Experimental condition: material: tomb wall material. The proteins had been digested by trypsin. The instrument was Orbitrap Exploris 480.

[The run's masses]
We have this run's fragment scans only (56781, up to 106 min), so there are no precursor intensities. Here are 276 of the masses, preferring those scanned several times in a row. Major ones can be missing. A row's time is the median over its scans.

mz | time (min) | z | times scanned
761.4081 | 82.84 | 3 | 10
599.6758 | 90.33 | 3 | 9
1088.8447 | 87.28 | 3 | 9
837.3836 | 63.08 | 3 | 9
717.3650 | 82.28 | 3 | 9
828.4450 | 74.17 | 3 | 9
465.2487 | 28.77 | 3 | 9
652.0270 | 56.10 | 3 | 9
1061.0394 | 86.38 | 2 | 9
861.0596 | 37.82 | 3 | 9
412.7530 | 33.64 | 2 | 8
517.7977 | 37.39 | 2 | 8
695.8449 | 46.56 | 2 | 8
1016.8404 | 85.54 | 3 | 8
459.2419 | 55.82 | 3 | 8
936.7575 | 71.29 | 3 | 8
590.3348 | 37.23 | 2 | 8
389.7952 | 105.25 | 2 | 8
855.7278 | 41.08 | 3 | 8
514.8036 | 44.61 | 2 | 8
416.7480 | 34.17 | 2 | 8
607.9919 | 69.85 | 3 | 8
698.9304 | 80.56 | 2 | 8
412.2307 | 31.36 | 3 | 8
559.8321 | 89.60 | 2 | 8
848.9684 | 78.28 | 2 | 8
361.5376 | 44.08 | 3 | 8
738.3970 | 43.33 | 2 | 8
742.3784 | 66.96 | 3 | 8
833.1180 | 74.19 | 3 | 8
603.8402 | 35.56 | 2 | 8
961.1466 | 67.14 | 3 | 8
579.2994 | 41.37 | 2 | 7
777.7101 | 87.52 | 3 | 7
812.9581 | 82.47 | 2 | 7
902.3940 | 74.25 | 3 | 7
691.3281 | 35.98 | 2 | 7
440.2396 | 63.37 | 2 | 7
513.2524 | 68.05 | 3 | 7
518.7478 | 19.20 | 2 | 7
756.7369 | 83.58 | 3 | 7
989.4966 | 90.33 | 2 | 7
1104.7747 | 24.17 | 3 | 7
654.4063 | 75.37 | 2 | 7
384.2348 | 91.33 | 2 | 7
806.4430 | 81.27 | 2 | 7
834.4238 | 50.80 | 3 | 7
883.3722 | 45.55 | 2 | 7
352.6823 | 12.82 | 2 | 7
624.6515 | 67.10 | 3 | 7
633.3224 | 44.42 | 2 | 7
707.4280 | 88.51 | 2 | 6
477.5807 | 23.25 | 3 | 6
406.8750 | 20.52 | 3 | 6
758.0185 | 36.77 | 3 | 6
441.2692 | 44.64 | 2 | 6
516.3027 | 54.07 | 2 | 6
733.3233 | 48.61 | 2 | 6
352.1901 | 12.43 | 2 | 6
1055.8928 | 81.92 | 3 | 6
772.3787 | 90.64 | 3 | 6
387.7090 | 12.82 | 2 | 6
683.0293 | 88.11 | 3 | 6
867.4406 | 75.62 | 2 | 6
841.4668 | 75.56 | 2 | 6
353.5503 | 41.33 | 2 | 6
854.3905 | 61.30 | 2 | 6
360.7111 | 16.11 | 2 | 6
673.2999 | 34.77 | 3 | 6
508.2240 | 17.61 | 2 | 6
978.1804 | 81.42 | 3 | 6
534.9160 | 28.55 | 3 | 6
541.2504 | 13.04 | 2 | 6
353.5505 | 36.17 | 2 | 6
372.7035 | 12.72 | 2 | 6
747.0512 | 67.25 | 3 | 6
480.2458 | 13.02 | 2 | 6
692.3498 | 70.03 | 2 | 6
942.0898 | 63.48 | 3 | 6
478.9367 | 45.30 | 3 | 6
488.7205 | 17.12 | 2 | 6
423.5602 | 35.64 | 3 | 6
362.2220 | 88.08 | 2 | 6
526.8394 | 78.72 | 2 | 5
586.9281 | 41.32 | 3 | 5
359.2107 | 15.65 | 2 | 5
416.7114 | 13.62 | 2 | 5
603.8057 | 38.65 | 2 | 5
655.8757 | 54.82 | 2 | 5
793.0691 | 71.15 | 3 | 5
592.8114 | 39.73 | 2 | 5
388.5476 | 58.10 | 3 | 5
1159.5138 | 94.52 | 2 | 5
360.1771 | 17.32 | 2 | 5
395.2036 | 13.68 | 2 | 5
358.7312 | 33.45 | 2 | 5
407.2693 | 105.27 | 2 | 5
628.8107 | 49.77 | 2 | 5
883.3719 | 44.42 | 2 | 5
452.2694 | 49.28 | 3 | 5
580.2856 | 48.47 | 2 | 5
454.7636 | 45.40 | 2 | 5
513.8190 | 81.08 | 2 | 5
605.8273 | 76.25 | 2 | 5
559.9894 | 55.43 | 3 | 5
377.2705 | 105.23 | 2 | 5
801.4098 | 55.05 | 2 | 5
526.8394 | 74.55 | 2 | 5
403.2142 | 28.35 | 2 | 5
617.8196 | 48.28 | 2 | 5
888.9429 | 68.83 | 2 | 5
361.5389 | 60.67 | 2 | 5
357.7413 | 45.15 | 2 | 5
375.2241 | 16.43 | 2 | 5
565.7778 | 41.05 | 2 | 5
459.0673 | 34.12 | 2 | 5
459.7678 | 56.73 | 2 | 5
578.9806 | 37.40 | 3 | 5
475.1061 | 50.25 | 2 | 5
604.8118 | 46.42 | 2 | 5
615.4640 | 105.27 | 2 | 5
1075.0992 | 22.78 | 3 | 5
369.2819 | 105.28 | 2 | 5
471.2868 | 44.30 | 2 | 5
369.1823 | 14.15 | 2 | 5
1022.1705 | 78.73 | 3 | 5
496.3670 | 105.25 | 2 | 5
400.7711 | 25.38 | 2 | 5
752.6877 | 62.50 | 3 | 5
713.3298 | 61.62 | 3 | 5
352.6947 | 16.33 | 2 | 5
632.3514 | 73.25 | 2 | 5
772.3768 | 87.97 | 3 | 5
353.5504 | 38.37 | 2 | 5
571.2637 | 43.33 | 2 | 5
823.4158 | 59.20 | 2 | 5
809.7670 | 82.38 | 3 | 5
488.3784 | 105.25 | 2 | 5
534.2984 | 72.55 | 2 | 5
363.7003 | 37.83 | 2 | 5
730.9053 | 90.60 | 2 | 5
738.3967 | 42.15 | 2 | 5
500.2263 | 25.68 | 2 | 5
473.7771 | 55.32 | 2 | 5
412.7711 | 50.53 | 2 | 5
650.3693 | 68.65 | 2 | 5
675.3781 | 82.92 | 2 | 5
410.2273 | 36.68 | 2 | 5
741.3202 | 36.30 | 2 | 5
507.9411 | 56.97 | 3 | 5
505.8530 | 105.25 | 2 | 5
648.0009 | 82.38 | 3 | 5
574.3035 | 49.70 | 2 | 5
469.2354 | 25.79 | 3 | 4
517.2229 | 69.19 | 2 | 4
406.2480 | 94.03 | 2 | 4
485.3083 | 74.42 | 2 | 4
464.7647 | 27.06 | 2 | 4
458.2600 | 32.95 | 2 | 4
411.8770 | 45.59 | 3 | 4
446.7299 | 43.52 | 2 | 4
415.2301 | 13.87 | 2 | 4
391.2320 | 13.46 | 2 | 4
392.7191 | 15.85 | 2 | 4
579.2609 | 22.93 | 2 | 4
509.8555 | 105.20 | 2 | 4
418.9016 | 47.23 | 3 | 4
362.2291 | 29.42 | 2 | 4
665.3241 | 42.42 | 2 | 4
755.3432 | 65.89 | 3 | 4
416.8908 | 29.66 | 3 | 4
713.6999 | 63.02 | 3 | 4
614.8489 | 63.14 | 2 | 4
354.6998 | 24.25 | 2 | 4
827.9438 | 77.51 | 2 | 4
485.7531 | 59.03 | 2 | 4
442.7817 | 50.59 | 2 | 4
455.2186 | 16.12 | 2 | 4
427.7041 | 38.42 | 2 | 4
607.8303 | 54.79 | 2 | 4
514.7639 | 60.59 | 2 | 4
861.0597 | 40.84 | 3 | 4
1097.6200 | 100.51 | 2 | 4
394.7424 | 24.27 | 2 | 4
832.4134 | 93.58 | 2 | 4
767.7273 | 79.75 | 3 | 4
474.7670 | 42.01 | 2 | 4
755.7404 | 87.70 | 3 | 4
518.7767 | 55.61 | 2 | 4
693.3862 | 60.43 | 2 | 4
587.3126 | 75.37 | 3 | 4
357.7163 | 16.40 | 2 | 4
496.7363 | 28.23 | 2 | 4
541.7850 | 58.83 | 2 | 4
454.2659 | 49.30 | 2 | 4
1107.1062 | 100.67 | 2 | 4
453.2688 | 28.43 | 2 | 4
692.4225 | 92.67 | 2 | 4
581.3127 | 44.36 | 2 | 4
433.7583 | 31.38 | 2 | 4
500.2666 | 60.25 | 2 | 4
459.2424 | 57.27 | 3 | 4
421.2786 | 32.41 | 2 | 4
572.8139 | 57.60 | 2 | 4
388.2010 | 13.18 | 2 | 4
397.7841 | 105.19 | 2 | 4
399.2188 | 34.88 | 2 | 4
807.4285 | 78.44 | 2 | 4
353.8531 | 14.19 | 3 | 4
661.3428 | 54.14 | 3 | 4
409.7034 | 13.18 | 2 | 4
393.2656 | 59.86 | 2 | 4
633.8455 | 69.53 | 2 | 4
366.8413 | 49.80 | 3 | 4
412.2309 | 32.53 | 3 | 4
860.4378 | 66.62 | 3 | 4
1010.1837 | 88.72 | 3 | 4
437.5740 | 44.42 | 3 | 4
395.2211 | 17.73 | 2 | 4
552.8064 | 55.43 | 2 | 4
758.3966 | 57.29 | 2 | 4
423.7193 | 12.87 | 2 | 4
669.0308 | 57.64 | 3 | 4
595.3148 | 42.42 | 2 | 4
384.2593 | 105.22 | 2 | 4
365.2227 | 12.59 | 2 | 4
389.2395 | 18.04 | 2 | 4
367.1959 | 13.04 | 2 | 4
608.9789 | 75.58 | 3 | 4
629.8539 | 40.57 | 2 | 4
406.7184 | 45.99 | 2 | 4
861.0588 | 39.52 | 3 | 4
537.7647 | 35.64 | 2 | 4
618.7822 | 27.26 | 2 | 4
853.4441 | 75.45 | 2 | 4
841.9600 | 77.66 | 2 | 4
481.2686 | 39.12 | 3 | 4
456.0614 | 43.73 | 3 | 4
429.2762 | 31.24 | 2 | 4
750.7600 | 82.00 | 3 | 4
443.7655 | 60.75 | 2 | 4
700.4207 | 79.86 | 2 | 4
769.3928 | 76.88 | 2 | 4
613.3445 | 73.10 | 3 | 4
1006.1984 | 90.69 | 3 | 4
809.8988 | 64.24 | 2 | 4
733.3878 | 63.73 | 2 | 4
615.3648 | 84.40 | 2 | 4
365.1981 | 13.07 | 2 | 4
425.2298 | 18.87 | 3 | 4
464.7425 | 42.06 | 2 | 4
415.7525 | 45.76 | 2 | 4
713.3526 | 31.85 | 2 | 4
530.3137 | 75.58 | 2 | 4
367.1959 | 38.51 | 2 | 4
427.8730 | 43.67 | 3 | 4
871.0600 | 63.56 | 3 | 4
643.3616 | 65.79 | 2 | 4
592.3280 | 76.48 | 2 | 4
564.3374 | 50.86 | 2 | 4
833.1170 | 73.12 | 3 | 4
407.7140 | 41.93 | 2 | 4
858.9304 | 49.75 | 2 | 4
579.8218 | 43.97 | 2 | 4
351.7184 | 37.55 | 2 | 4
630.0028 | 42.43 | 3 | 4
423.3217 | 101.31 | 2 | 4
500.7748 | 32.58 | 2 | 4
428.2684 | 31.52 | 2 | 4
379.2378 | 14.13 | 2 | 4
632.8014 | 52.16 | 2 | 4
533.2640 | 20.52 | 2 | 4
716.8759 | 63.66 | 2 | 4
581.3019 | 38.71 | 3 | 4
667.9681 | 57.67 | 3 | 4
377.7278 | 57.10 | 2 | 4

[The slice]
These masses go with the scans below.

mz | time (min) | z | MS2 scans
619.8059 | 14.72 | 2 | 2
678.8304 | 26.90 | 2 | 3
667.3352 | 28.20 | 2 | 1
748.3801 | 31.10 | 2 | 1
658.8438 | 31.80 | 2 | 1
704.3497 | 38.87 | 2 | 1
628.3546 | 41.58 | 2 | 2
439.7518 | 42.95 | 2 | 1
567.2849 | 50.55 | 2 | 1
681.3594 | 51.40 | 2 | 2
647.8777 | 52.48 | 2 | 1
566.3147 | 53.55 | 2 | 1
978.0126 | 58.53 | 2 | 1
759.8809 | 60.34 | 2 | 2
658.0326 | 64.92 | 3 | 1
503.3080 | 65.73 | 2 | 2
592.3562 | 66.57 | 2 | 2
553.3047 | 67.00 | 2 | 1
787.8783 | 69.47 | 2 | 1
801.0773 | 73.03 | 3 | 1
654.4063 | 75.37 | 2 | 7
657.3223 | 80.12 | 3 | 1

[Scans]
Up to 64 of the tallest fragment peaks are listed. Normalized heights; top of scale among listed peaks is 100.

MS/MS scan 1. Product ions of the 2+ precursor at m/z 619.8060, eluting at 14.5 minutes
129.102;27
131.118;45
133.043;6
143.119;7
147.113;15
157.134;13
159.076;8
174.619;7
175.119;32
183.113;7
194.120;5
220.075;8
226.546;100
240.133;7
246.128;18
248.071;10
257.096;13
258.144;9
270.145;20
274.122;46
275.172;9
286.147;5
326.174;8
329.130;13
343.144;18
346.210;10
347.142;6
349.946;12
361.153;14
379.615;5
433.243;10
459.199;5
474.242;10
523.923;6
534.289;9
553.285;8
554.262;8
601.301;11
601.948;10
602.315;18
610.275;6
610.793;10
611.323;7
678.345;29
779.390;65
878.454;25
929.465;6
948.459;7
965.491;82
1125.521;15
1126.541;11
Leading candidate: LC[Carbamidomethyl]SVTGSTSAQK
Probability correct: 99%
Fragment ions:
m/z 129.102: y1-H2O
m/z 133.043: imm C(cam)
m/z 147.113: y1
m/z 159.076: int. TG
m/z 220.075: int. C[Carbamidomethyl]S-CO
m/z 246.128: a2
m/z 248.071: int. C[Carbamidomethyl]S
m/z 258.144: y2-NH3
m/z 274.122: b2
m/z 275.172: y2
m/z 343.144: b3-H2O
m/z 346.210: y3
m/z 361.153: b3
m/z 433.243: y4
m/z 474.242: y10-H2O++
m/z 534.289: y5
m/z 554.262: y11-H2O++
m/z 678.345: y7
m/z 779.390: y8
m/z 878.454: y9
m/z 948.459: y10-NH3
m/z 965.491: y10
m/z 1125.521: y11

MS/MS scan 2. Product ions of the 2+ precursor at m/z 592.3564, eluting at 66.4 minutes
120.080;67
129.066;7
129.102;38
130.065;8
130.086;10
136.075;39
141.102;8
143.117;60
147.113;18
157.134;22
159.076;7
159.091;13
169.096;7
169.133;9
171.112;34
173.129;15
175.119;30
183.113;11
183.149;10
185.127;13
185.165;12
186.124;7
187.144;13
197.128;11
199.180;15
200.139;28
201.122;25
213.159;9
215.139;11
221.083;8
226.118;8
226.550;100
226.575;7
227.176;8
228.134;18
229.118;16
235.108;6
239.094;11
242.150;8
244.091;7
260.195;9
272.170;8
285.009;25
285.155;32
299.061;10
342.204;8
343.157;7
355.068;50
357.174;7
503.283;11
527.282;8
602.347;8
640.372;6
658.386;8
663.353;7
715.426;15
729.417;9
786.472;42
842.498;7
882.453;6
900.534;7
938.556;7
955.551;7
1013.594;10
Leading candidate: AVNIALVNELK
Probability correct: 99%
Fragment ions:
m/z 129.102: y1-H2O
m/z 130.086: y1-NH3
m/z 143.117: a2
m/z 147.113: y1
m/z 171.112: b2
m/z 260.195: y2
m/z 285.155: b3
m/z 343.157: int. VNE
m/z 357.174: int. NEL
m/z 503.283: y4
m/z 602.347: y5
m/z 715.426: y6
m/z 786.472: y7
m/z 1013.594: y9

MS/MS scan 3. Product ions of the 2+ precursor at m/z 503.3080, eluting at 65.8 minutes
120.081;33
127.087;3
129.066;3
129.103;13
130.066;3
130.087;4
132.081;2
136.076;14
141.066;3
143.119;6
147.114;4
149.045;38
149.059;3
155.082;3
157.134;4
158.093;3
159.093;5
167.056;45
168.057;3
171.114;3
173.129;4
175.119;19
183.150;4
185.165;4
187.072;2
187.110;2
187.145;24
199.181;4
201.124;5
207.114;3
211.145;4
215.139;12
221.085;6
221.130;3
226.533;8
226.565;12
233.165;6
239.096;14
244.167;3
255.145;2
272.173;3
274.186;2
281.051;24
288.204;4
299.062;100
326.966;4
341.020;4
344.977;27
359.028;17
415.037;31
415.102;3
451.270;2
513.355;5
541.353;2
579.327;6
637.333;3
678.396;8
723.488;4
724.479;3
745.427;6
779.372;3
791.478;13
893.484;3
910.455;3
Leading candidate: TLLVQYLR
Probability correct: 90%
Fragment ions:
m/z 136.076: imm Y
m/z 158.093: y1-NH3
m/z 175.119: y1
m/z 187.145: a2
m/z 215.139: b2
m/z 288.204: y2
m/z 451.270: y3
m/z 579.327: y4
m/z 678.396: y5
m/z 791.478: y6

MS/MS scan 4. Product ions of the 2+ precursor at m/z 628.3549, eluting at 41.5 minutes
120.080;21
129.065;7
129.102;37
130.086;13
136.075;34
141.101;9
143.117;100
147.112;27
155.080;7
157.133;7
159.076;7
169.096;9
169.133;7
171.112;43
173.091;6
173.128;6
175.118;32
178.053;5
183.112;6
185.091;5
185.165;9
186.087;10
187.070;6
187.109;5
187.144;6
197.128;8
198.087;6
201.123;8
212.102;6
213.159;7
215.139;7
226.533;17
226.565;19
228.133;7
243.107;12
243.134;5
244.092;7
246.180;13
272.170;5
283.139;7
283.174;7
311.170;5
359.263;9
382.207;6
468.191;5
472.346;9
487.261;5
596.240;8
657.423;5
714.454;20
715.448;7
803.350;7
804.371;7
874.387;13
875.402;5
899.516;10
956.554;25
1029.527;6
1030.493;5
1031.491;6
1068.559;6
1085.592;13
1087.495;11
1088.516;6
Leading candidate: GIEGGQGNALLVK
Probability correct: 99%
Fragment ions:
m/z 129.102: y1-H2O
m/z 130.086: y1-NH3
m/z 143.117: a2
m/z 147.112: y1
m/z 171.112: b2
m/z 243.107: int. GGQ
m/z 244.092: int. EGG
m/z 246.180: y2
m/z 359.263: y3
m/z 472.346: y4
m/z 657.423: y6
m/z 714.454: y7
m/z 899.516: y9
m/z 956.554: y10
m/z 1068.559: y11-NH3
m/z 1085.592: y11

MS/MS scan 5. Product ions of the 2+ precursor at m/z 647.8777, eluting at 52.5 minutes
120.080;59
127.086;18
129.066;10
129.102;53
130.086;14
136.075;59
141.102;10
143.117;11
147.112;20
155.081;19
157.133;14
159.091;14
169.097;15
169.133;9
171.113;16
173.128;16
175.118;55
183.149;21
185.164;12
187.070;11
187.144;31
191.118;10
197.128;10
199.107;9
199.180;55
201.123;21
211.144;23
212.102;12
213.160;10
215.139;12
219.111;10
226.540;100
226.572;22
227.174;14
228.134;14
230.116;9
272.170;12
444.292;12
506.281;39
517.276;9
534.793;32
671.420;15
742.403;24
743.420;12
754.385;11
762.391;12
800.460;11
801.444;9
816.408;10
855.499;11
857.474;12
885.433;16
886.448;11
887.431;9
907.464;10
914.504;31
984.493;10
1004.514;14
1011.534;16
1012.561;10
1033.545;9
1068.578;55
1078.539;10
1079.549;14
Leading candidate: LIGPGGEQVGIVR
Probability correct: 99%
Fragment ions:
m/z 175.118: y1
m/z 199.180: a2
m/z 212.102: int. GPG
m/z 227.174: b2
m/z 444.292: y4
m/z 506.281: y10++
m/z 534.793: y11++
m/z 671.420: y6
m/z 800.460: y7
m/z 857.474: y8
m/z 914.504: y9
m/z 1068.578: y11

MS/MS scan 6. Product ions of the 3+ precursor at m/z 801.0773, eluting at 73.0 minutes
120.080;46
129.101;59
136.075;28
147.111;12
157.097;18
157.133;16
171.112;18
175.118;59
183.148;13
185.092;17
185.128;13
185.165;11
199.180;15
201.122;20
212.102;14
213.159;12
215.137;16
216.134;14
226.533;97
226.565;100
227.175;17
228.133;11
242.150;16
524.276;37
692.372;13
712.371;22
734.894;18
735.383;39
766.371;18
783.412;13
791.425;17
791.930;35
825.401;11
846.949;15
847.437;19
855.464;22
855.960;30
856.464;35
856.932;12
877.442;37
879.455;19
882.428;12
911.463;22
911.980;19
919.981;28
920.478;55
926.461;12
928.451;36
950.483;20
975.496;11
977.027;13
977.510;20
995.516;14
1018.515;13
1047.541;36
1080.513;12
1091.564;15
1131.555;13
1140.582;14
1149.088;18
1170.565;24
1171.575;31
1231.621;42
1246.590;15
Leading candidate: ALAHYGVTDLEPSPALEEAVYR
Probability correct: 90%
Fragment ions:
m/z 136.075: imm Y
m/z 157.133: a2
m/z 175.118: y1
m/z 185.128: b2
m/z 524.276: y9++
m/z 712.371: b7
m/z 766.371: y6
m/z 879.455: y7
m/z 928.451: b9
m/z 950.483: y8
m/z 1047.541: y9
m/z 1170.565: b11
m/z 1171.575: b11 iso1
m/z 1231.621: y11

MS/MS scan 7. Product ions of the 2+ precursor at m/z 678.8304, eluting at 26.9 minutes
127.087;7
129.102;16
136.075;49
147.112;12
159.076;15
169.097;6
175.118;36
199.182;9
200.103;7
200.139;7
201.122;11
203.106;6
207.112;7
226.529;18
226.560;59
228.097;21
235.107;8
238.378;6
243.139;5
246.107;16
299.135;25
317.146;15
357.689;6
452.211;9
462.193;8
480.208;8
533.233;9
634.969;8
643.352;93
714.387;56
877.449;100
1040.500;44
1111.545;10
Leading candidate: TGSAYYAPSAAAAR
Probability correct: 99%
Fragment ions:
m/z 136.075: imm Y
m/z 159.076: b2
m/z 169.097: int. AP
m/z 175.118: y1
m/z 207.112: int. AY-CO
m/z 228.097: b3-H2O
m/z 235.107: int. AY
m/z 246.107: b3
m/z 299.135: b4-H2O
m/z 317.146: b4
m/z 452.211: a5
m/z 462.193: b5-H2O
m/z 480.208: b5
m/z 643.352: y7
m/z 714.387: y8
m/z 877.449: y9
m/z 1111.545: y11

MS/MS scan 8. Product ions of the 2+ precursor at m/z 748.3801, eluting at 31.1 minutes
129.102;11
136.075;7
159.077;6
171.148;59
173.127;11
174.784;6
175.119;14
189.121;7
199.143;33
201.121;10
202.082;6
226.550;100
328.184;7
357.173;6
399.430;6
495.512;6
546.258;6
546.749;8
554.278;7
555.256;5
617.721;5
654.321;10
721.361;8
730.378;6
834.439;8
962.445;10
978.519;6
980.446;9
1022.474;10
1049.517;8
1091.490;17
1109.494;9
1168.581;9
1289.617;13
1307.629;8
Leading candidate: VVEGAQHLGSAGNSIG
Probability correct: 90%
Fragment ions:
m/z 171.148: a2
m/z 189.121: y2
m/z 199.143: b2
m/z 328.184: b3
m/z 357.173: int. VEGA
m/z 654.321: b14++
m/z 721.361: b7
m/z 834.439: b8
m/z 978.519: b10
m/z 1049.517: b11
m/z 1168.581: y13
m/z 1289.617: b14-H2O
m/z 1307.629: b14

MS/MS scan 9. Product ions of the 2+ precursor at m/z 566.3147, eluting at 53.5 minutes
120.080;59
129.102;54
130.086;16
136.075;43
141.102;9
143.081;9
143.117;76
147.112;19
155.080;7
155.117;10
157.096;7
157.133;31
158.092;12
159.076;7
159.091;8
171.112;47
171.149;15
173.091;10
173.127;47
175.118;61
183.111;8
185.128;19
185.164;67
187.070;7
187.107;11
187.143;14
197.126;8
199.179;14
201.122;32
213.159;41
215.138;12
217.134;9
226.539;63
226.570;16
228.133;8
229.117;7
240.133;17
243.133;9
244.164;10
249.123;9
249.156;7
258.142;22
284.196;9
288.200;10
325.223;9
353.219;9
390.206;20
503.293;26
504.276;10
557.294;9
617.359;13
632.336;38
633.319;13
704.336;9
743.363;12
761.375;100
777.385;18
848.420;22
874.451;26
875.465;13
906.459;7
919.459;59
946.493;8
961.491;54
Leading candidate: VLAAC[Carbamidomethyl]LESIR
Probability correct: 99%
Fragment ions:
m/z 158.092: y1-NH3
m/z 175.118: y1
m/z 185.164: a2
m/z 213.159: b2
m/z 284.196: b3
m/z 288.200: y2
m/z 504.276: y4
m/z 617.359: y5
m/z 777.385: y6
m/z 848.420: y7
m/z 919.459: y8

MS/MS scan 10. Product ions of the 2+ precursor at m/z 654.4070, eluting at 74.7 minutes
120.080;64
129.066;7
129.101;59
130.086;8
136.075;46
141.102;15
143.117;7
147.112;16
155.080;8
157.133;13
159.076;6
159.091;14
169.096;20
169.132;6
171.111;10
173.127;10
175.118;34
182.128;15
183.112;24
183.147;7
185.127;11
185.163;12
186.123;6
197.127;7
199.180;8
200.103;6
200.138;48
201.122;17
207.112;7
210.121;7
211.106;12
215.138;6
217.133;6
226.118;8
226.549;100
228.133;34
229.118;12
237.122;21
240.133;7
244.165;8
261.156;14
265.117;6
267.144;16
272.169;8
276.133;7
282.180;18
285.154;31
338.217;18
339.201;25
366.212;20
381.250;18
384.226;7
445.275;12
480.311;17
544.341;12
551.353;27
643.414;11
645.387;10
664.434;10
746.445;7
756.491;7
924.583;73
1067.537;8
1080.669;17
Leading candidate: QVGVPALVVALNK
Probability correct: 99%
Fragment ions:
m/z 129.101: y1-H2O
m/z 130.086: y1-NH3
m/z 147.112: y1
m/z 200.138: a2
m/z 210.121: b2-H2O
m/z 211.106: b2-NH3
m/z 228.133: b2
m/z 261.156: y2
m/z 267.144: b3-H2O
m/z 282.180: int. PAL
m/z 285.154: b3
m/z 366.212: b4-H2O
m/z 381.250: int. VPAL
m/z 384.226: b4
m/z 445.275: y4
m/z 544.341: y5
m/z 551.353: int. PALVVA
m/z 643.414: y6
m/z 645.387: precursor-H2O++
m/z 746.445: b8-H2O
m/z 756.491: y7
m/z 924.583: y9
m/z 1080.669: y11

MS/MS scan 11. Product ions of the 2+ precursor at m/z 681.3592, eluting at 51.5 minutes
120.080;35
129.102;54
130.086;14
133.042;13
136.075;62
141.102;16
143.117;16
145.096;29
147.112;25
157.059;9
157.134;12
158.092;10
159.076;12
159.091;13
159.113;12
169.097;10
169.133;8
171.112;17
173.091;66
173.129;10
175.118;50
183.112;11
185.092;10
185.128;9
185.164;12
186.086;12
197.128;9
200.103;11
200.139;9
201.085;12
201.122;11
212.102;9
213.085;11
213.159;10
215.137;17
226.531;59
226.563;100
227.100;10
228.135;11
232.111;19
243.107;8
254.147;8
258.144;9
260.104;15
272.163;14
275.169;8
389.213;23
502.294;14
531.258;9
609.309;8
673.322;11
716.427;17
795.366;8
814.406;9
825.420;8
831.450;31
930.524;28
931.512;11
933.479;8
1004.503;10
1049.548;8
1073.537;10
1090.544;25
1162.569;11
Leading candidate: TAVC[Carbamidomethyl]VDTIINQK
Probability correct: 99%
Fragment ions:
m/z 129.102: y1-H2O
m/z 130.086: y1-NH3
m/z 133.042: imm C(cam)
m/z 145.096: a2
m/z 147.112: y1
m/z 173.091: b2
m/z 254.147: b3-H2O
m/z 258.144: y2-NH3
m/z 272.163: b3
m/z 275.169: y2
m/z 389.213: y3
m/z 502.294: y4
m/z 531.258: b5
m/z 716.427: y6
m/z 831.450: y7
m/z 930.524: y8
m/z 1073.537: y9-NH3
m/z 1090.544: y9

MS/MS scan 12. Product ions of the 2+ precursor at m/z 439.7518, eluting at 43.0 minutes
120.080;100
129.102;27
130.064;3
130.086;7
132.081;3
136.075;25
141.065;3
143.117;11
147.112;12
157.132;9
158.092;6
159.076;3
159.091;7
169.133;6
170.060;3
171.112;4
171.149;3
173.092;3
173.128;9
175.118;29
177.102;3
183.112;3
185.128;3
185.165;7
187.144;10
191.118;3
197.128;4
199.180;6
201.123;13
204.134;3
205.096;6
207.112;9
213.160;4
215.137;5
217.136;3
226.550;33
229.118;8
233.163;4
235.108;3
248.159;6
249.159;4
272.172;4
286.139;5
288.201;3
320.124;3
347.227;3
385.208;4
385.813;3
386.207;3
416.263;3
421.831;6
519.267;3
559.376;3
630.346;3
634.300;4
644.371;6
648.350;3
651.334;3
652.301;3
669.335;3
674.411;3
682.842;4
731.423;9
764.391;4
Leading candidate: FGDLVVTK
Probability correct: 85%
Fragment ions:
m/z 120.080: imm F
m/z 129.102: y1-H2O
m/z 130.086: y1-NH3
m/z 147.112: y1
m/z 177.102: a2
m/z 205.096: b2
m/z 215.137: y4-NH3++
m/z 248.159: y2
m/z 286.139: int. GDL
m/z 320.124: b3
m/z 347.227: y3
m/z 385.208: int. GDLV
m/z 559.376: y5
m/z 674.411: y6
m/z 731.423: y7

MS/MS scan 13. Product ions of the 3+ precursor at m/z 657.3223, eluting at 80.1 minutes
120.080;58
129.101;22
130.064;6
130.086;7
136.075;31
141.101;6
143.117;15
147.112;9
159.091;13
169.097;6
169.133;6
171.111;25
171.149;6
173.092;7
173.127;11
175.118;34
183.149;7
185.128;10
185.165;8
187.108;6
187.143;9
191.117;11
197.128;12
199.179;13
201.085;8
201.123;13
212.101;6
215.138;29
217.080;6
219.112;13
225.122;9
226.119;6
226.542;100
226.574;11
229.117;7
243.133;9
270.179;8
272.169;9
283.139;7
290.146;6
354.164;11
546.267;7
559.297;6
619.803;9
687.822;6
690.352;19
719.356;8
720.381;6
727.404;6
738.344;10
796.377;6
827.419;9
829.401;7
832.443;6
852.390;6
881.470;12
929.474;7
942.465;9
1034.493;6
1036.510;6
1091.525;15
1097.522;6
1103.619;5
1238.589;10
Leading candidate: ELEAFAAFGSDLDDVSKR
Probability correct: 90%
Fragment ions:
m/z 120.080: imm F
m/z 175.118: y1
m/z 187.108: y3-NH3++
m/z 215.138: a2
m/z 225.122: b2-H2O
m/z 243.133: b2
m/z 290.146: int. AFA
m/z 354.164: b3-H2O
m/z 546.267: y10++
m/z 619.803: y11++
m/z 719.356: y6
m/z 832.443: y7
m/z 929.474: y8-H2O
m/z 1034.493: y9
m/z 1091.525: y10
m/z 1238.589: y11

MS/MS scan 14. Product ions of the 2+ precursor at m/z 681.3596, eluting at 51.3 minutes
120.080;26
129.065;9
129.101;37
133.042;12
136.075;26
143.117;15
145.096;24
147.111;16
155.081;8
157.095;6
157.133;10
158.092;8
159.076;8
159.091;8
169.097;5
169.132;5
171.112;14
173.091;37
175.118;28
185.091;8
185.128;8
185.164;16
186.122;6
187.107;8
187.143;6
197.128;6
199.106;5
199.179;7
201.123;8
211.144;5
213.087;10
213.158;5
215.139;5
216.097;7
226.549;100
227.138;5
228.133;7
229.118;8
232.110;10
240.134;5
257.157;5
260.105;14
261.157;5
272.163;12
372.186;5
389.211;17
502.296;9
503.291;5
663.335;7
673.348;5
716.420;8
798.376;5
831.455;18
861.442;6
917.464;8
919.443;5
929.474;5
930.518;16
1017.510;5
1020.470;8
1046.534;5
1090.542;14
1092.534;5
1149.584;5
Same precursor as scan 11 and at about the same time. The peaks in common include that scan's b3, y1, y3, y4, y6, y7, y8 and y9.
Leading candidate: TAVC[Carbamidomethyl]VDTIINQK
Probability correct: 99%
Fragment ions:
m/z 129.101: y1-H2O
m/z 133.042: imm C(cam)
m/z 145.096: a2
m/z 147.111: y1
m/z 155.081: b2-H2O
m/z 173.091: b2
m/z 257.157: y2-H2O
m/z 272.163: b3
m/z 372.186: y3-NH3
m/z 389.211: y3
m/z 502.296: y4
m/z 716.420: y6
m/z 831.455: y7
m/z 930.518: y8
m/z 1090.542: y9

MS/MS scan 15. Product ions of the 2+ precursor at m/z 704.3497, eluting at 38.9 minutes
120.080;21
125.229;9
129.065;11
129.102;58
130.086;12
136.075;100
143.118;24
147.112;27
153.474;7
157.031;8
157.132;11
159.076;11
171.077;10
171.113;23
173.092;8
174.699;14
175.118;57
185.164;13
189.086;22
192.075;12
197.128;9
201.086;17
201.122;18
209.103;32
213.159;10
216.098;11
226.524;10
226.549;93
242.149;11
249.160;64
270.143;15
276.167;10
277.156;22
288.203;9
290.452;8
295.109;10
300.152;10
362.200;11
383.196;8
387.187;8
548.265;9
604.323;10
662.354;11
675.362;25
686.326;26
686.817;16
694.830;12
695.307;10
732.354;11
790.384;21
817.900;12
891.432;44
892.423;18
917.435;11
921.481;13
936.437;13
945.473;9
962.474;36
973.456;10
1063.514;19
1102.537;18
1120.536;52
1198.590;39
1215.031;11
Leading candidate: STVGTATDANAMLR
Probability correct: 99%
Fragment ions:
m/z 171.077: b2-H2O
m/z 175.118: y1
m/z 189.086: b2
m/z 270.143: b3-H2O
m/z 288.203: y2
m/z 387.187: y7-NH3++
m/z 604.323: y5
m/z 675.362: y6
m/z 790.384: y7
m/z 891.432: y8
m/z 962.474: y9
m/z 1063.514: y10
m/z 1102.537: y11-H2O
m/z 1120.536: y11

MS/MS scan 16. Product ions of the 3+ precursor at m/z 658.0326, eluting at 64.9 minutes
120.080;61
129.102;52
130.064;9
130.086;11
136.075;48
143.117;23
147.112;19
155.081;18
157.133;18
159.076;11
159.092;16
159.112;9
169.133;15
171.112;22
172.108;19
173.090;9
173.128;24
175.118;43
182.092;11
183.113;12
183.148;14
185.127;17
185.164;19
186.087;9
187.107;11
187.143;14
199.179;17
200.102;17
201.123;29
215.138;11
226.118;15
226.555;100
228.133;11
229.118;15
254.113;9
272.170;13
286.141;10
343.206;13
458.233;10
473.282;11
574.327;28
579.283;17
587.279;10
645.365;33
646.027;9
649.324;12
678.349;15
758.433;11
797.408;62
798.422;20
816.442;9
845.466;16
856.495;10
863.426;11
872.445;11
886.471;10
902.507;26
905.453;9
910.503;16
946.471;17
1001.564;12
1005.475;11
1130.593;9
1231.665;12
Leading candidate: QAAAASLKTEVGSLATGLAGR
Probability correct: 90%
Fragment ions:
m/z 172.108: a2
m/z 175.118: y1
m/z 182.092: b2-H2O
m/z 200.102: b2
m/z 254.113: b3-NH3
m/z 473.282: y5
m/z 574.327: y6
m/z 645.365: y7
m/z 845.466: y9
m/z 902.507: y10
m/z 1001.564: y11
m/z 1130.593: y12
m/z 1231.665: y13

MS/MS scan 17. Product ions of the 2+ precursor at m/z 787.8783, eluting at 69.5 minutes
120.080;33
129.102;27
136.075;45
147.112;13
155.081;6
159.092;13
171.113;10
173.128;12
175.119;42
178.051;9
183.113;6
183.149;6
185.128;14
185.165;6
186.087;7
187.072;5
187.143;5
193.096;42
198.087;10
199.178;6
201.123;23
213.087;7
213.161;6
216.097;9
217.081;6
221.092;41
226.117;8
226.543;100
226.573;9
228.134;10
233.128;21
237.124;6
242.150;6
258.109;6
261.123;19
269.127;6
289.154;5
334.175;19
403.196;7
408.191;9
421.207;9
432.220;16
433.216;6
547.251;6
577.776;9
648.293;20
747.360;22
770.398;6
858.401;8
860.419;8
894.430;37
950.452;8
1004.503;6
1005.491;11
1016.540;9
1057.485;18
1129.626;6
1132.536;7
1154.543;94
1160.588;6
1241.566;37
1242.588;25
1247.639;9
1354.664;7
Leading candidate: GYLSPYFVTDQER
Probability correct: 99%
Fragment ions:
m/z 120.080: imm F
m/z 136.075: imm Y
m/z 173.128: int. LS-CO
m/z 175.119: y1
m/z 183.113: int. LS-H2O
m/z 193.096: a2
m/z 201.123: int. LS
m/z 217.081: int. TD
m/z 221.092: b2
m/z 233.128: int. PY-CO
m/z 258.109: int. QE
m/z 261.123: int. PY
m/z 334.175: b3
m/z 403.196: b4-H2O
m/z 408.191: int. PYF
m/z 421.207: b4
m/z 432.220: y3
m/z 547.251: y4
m/z 577.776: y9++
m/z 648.293: y5
m/z 747.360: y6
m/z 894.430: y7
m/z 1057.485: y8
m/z 1154.543: y9
m/z 1241.566: y10
m/z 1354.664: y11

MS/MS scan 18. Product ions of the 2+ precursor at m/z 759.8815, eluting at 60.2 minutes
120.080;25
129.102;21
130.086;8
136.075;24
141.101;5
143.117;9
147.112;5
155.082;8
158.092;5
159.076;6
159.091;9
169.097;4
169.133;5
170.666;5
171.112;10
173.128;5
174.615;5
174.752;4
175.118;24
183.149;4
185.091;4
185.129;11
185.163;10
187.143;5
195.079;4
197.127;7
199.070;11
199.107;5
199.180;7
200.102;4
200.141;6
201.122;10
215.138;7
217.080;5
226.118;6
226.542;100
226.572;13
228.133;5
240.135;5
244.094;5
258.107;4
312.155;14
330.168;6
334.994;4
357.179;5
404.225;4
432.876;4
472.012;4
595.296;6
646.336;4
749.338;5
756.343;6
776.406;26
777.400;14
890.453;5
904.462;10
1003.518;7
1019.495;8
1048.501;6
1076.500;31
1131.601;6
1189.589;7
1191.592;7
Leading candidate: ESLLGDQPGAFASAR
Probability correct: 99%
Fragment ions:
m/z 120.080: imm F
m/z 158.092: y1-NH3
m/z 175.118: y1
m/z 199.070: b2-H2O
m/z 217.080: b2
m/z 226.118: int. PGA
m/z 312.155: b3-H2O
m/z 330.168: b3
m/z 404.225: y4
m/z 595.296: y12++
m/z 776.406: y8
m/z 904.462: y9
m/z 1019.495: y10
m/z 1076.500: y11
m/z 1189.589: y12

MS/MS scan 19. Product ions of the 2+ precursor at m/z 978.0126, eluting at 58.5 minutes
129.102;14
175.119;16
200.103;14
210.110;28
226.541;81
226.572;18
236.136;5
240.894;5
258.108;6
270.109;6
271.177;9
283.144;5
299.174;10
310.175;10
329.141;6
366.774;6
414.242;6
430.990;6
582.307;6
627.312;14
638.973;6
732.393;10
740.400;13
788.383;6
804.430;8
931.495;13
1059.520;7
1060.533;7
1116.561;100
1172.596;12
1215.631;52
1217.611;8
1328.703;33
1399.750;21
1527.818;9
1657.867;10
Leading candidate: AAGVEQALVGQQATEEVVR
Probability correct: 99%
Fragment ions:
m/z 175.119: y1
m/z 200.103: b3
m/z 258.108: int. EQ
m/z 271.177: a4
m/z 299.174: b4
m/z 627.312: b7
m/z 732.393: y6
m/z 740.400: b8
m/z 931.495: y8
m/z 1116.561: y10
m/z 1215.631: y11
m/z 1328.703: y12
m/z 1399.750: y13
m/z 1527.818: y14

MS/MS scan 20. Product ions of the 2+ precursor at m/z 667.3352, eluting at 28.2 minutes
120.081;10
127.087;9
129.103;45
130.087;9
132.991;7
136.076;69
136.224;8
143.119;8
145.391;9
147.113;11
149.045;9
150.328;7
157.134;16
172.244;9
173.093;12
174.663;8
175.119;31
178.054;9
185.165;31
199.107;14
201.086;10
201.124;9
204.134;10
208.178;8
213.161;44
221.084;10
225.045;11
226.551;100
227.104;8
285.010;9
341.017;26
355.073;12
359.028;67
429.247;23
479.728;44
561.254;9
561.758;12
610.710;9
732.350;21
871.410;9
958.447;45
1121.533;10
Leading candidate: VLYPEDSTPQGK
Probability correct: 99%
Fragment ions:
m/z 129.103: y1-H2O
m/z 130.087: y1-NH3
m/z 136.076: imm Y
m/z 147.113: y1
m/z 185.165: a2
m/z 204.134: y2
m/z 213.161: b2
m/z 429.247: y4
m/z 479.728: y9++
m/z 561.254: y10++
m/z 561.758: y10++ iso1
m/z 732.350: y7
m/z 958.447: y9
m/z 1121.533: y10

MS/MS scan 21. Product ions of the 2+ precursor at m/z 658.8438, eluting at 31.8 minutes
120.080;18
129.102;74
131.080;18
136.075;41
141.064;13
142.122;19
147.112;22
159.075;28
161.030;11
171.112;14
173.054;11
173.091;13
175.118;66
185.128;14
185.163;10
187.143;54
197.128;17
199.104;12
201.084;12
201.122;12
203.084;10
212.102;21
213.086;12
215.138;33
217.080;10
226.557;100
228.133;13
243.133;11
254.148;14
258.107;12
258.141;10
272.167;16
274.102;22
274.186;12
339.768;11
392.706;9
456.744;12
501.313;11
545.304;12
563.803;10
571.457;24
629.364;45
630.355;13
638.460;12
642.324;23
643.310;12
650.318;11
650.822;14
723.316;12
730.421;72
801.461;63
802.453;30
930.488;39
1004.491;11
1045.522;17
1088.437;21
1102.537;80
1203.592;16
Leading candidate: LTGDEATGANIVR
Probability correct: 99%
Fragment ions:
m/z 131.080: int. TG-CO
m/z 141.064: int. TG-H2O
m/z 159.075: int. TG
m/z 173.054: int. GD
m/z 173.091: int. AT
m/z 175.118: y1
m/z 187.143: a2
m/z 197.128: b2-H2O
m/z 201.084: int. EA
m/z 215.138: b2
m/z 228.133: int. NI
m/z 254.148: b3-H2O
m/z 274.102: int. TGD
m/z 274.186: y2
m/z 456.744: y9-H2O++
m/z 501.313: y4
m/z 629.364: y6
m/z 650.318: precursor-NH3++
m/z 650.822: precursor-NH3++ iso1
m/z 730.421: y7
m/z 801.461: y8
m/z 930.488: y9
m/z 1045.522: y10
m/z 1102.537: y11
m/z 1203.592: y12

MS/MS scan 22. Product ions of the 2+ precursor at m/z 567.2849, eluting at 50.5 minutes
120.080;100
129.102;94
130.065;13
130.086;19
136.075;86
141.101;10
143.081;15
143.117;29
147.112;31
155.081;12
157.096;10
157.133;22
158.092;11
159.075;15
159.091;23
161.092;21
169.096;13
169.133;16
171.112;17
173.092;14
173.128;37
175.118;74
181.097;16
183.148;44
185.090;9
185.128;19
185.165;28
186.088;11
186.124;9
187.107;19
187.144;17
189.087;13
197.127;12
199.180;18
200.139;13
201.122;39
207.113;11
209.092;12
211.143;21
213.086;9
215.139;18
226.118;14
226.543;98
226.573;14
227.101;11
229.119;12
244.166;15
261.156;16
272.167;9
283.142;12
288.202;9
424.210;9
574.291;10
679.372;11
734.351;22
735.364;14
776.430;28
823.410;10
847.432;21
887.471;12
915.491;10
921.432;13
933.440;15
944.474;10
Leading candidate: STPLFYYNK with an M+1 precursor
Probability correct: 65%
Fragment ions:
m/z 120.080: imm F
m/z 129.102: y1-H2O
m/z 130.086: y1-NH3
m/z 136.075: imm Y
m/z 147.112: y1
m/z 161.092: a2
m/z 189.087: b2
m/z 261.156: y2
m/z 734.351: y5
m/z 847.432: y6
m/z 944.474: y7

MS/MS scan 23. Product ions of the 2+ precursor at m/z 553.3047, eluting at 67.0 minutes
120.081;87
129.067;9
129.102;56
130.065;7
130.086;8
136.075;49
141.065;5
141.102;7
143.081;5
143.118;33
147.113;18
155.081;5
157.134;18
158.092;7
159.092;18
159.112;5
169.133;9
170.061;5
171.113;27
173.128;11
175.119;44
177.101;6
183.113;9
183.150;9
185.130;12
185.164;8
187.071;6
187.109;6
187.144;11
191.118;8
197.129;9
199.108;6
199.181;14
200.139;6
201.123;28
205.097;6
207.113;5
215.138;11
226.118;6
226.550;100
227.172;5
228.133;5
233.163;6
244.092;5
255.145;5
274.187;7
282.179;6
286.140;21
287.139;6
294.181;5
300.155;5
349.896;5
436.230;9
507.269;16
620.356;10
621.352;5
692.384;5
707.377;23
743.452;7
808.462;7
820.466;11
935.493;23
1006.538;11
Leading candidate: VADLSLAGFGR
Probability correct: 99%
Fragment ions:
m/z 120.081: imm F
m/z 143.118: a2
m/z 158.092: y1-NH3
m/z 171.113: b2
m/z 175.119: y1
m/z 286.140: b3
m/z 300.155: int. ADL
m/z 436.230: y4
m/z 507.269: y5
m/z 620.356: y6
m/z 707.377: y7
m/z 820.466: y8
m/z 935.493: y9
m/z 1006.538: y10

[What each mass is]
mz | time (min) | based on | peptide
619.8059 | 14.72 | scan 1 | LC[Carbamidomethyl]SVTGSTSAQK
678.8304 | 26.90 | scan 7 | TGSAYYAPSAAAAR
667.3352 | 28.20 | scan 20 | VLYPEDSTPQGK
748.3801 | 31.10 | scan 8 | VVEGAQHLGSAGNSIG
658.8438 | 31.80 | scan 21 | LTGDEATGANIVR
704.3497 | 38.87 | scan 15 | STVGTATDANAMLR
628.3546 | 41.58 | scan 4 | GIEGGQGNALLVK
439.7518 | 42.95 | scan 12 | FGDLVVTK
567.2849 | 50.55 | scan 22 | STPLFYYNK with an M+1 precursor (uncertain)
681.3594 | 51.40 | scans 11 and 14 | TAVC[Carbamidomethyl]VDTIINQK
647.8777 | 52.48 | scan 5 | LIGPGGEQVGIVR
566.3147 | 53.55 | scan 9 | VLAAC[Carbamidomethyl]LESIR
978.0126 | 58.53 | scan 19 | AAGVEQALVGQQATEEVVR
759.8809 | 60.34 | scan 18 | ESLLGDQPGAFASAR
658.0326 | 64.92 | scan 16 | QAAAASLKTEVGSLATGLAGR
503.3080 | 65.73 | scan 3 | TLLVQYLR
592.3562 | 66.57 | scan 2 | AVNIALVNELK
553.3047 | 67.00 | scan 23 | VADLSLAGFGR
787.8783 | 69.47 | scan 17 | GYLSPYFVTDQER
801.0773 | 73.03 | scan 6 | ALAHYGVTDLEPSPALEEAVYR
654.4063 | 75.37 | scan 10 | QVGVPALVVALNK
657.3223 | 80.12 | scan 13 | ELEAFAAFGSDLDDVSKR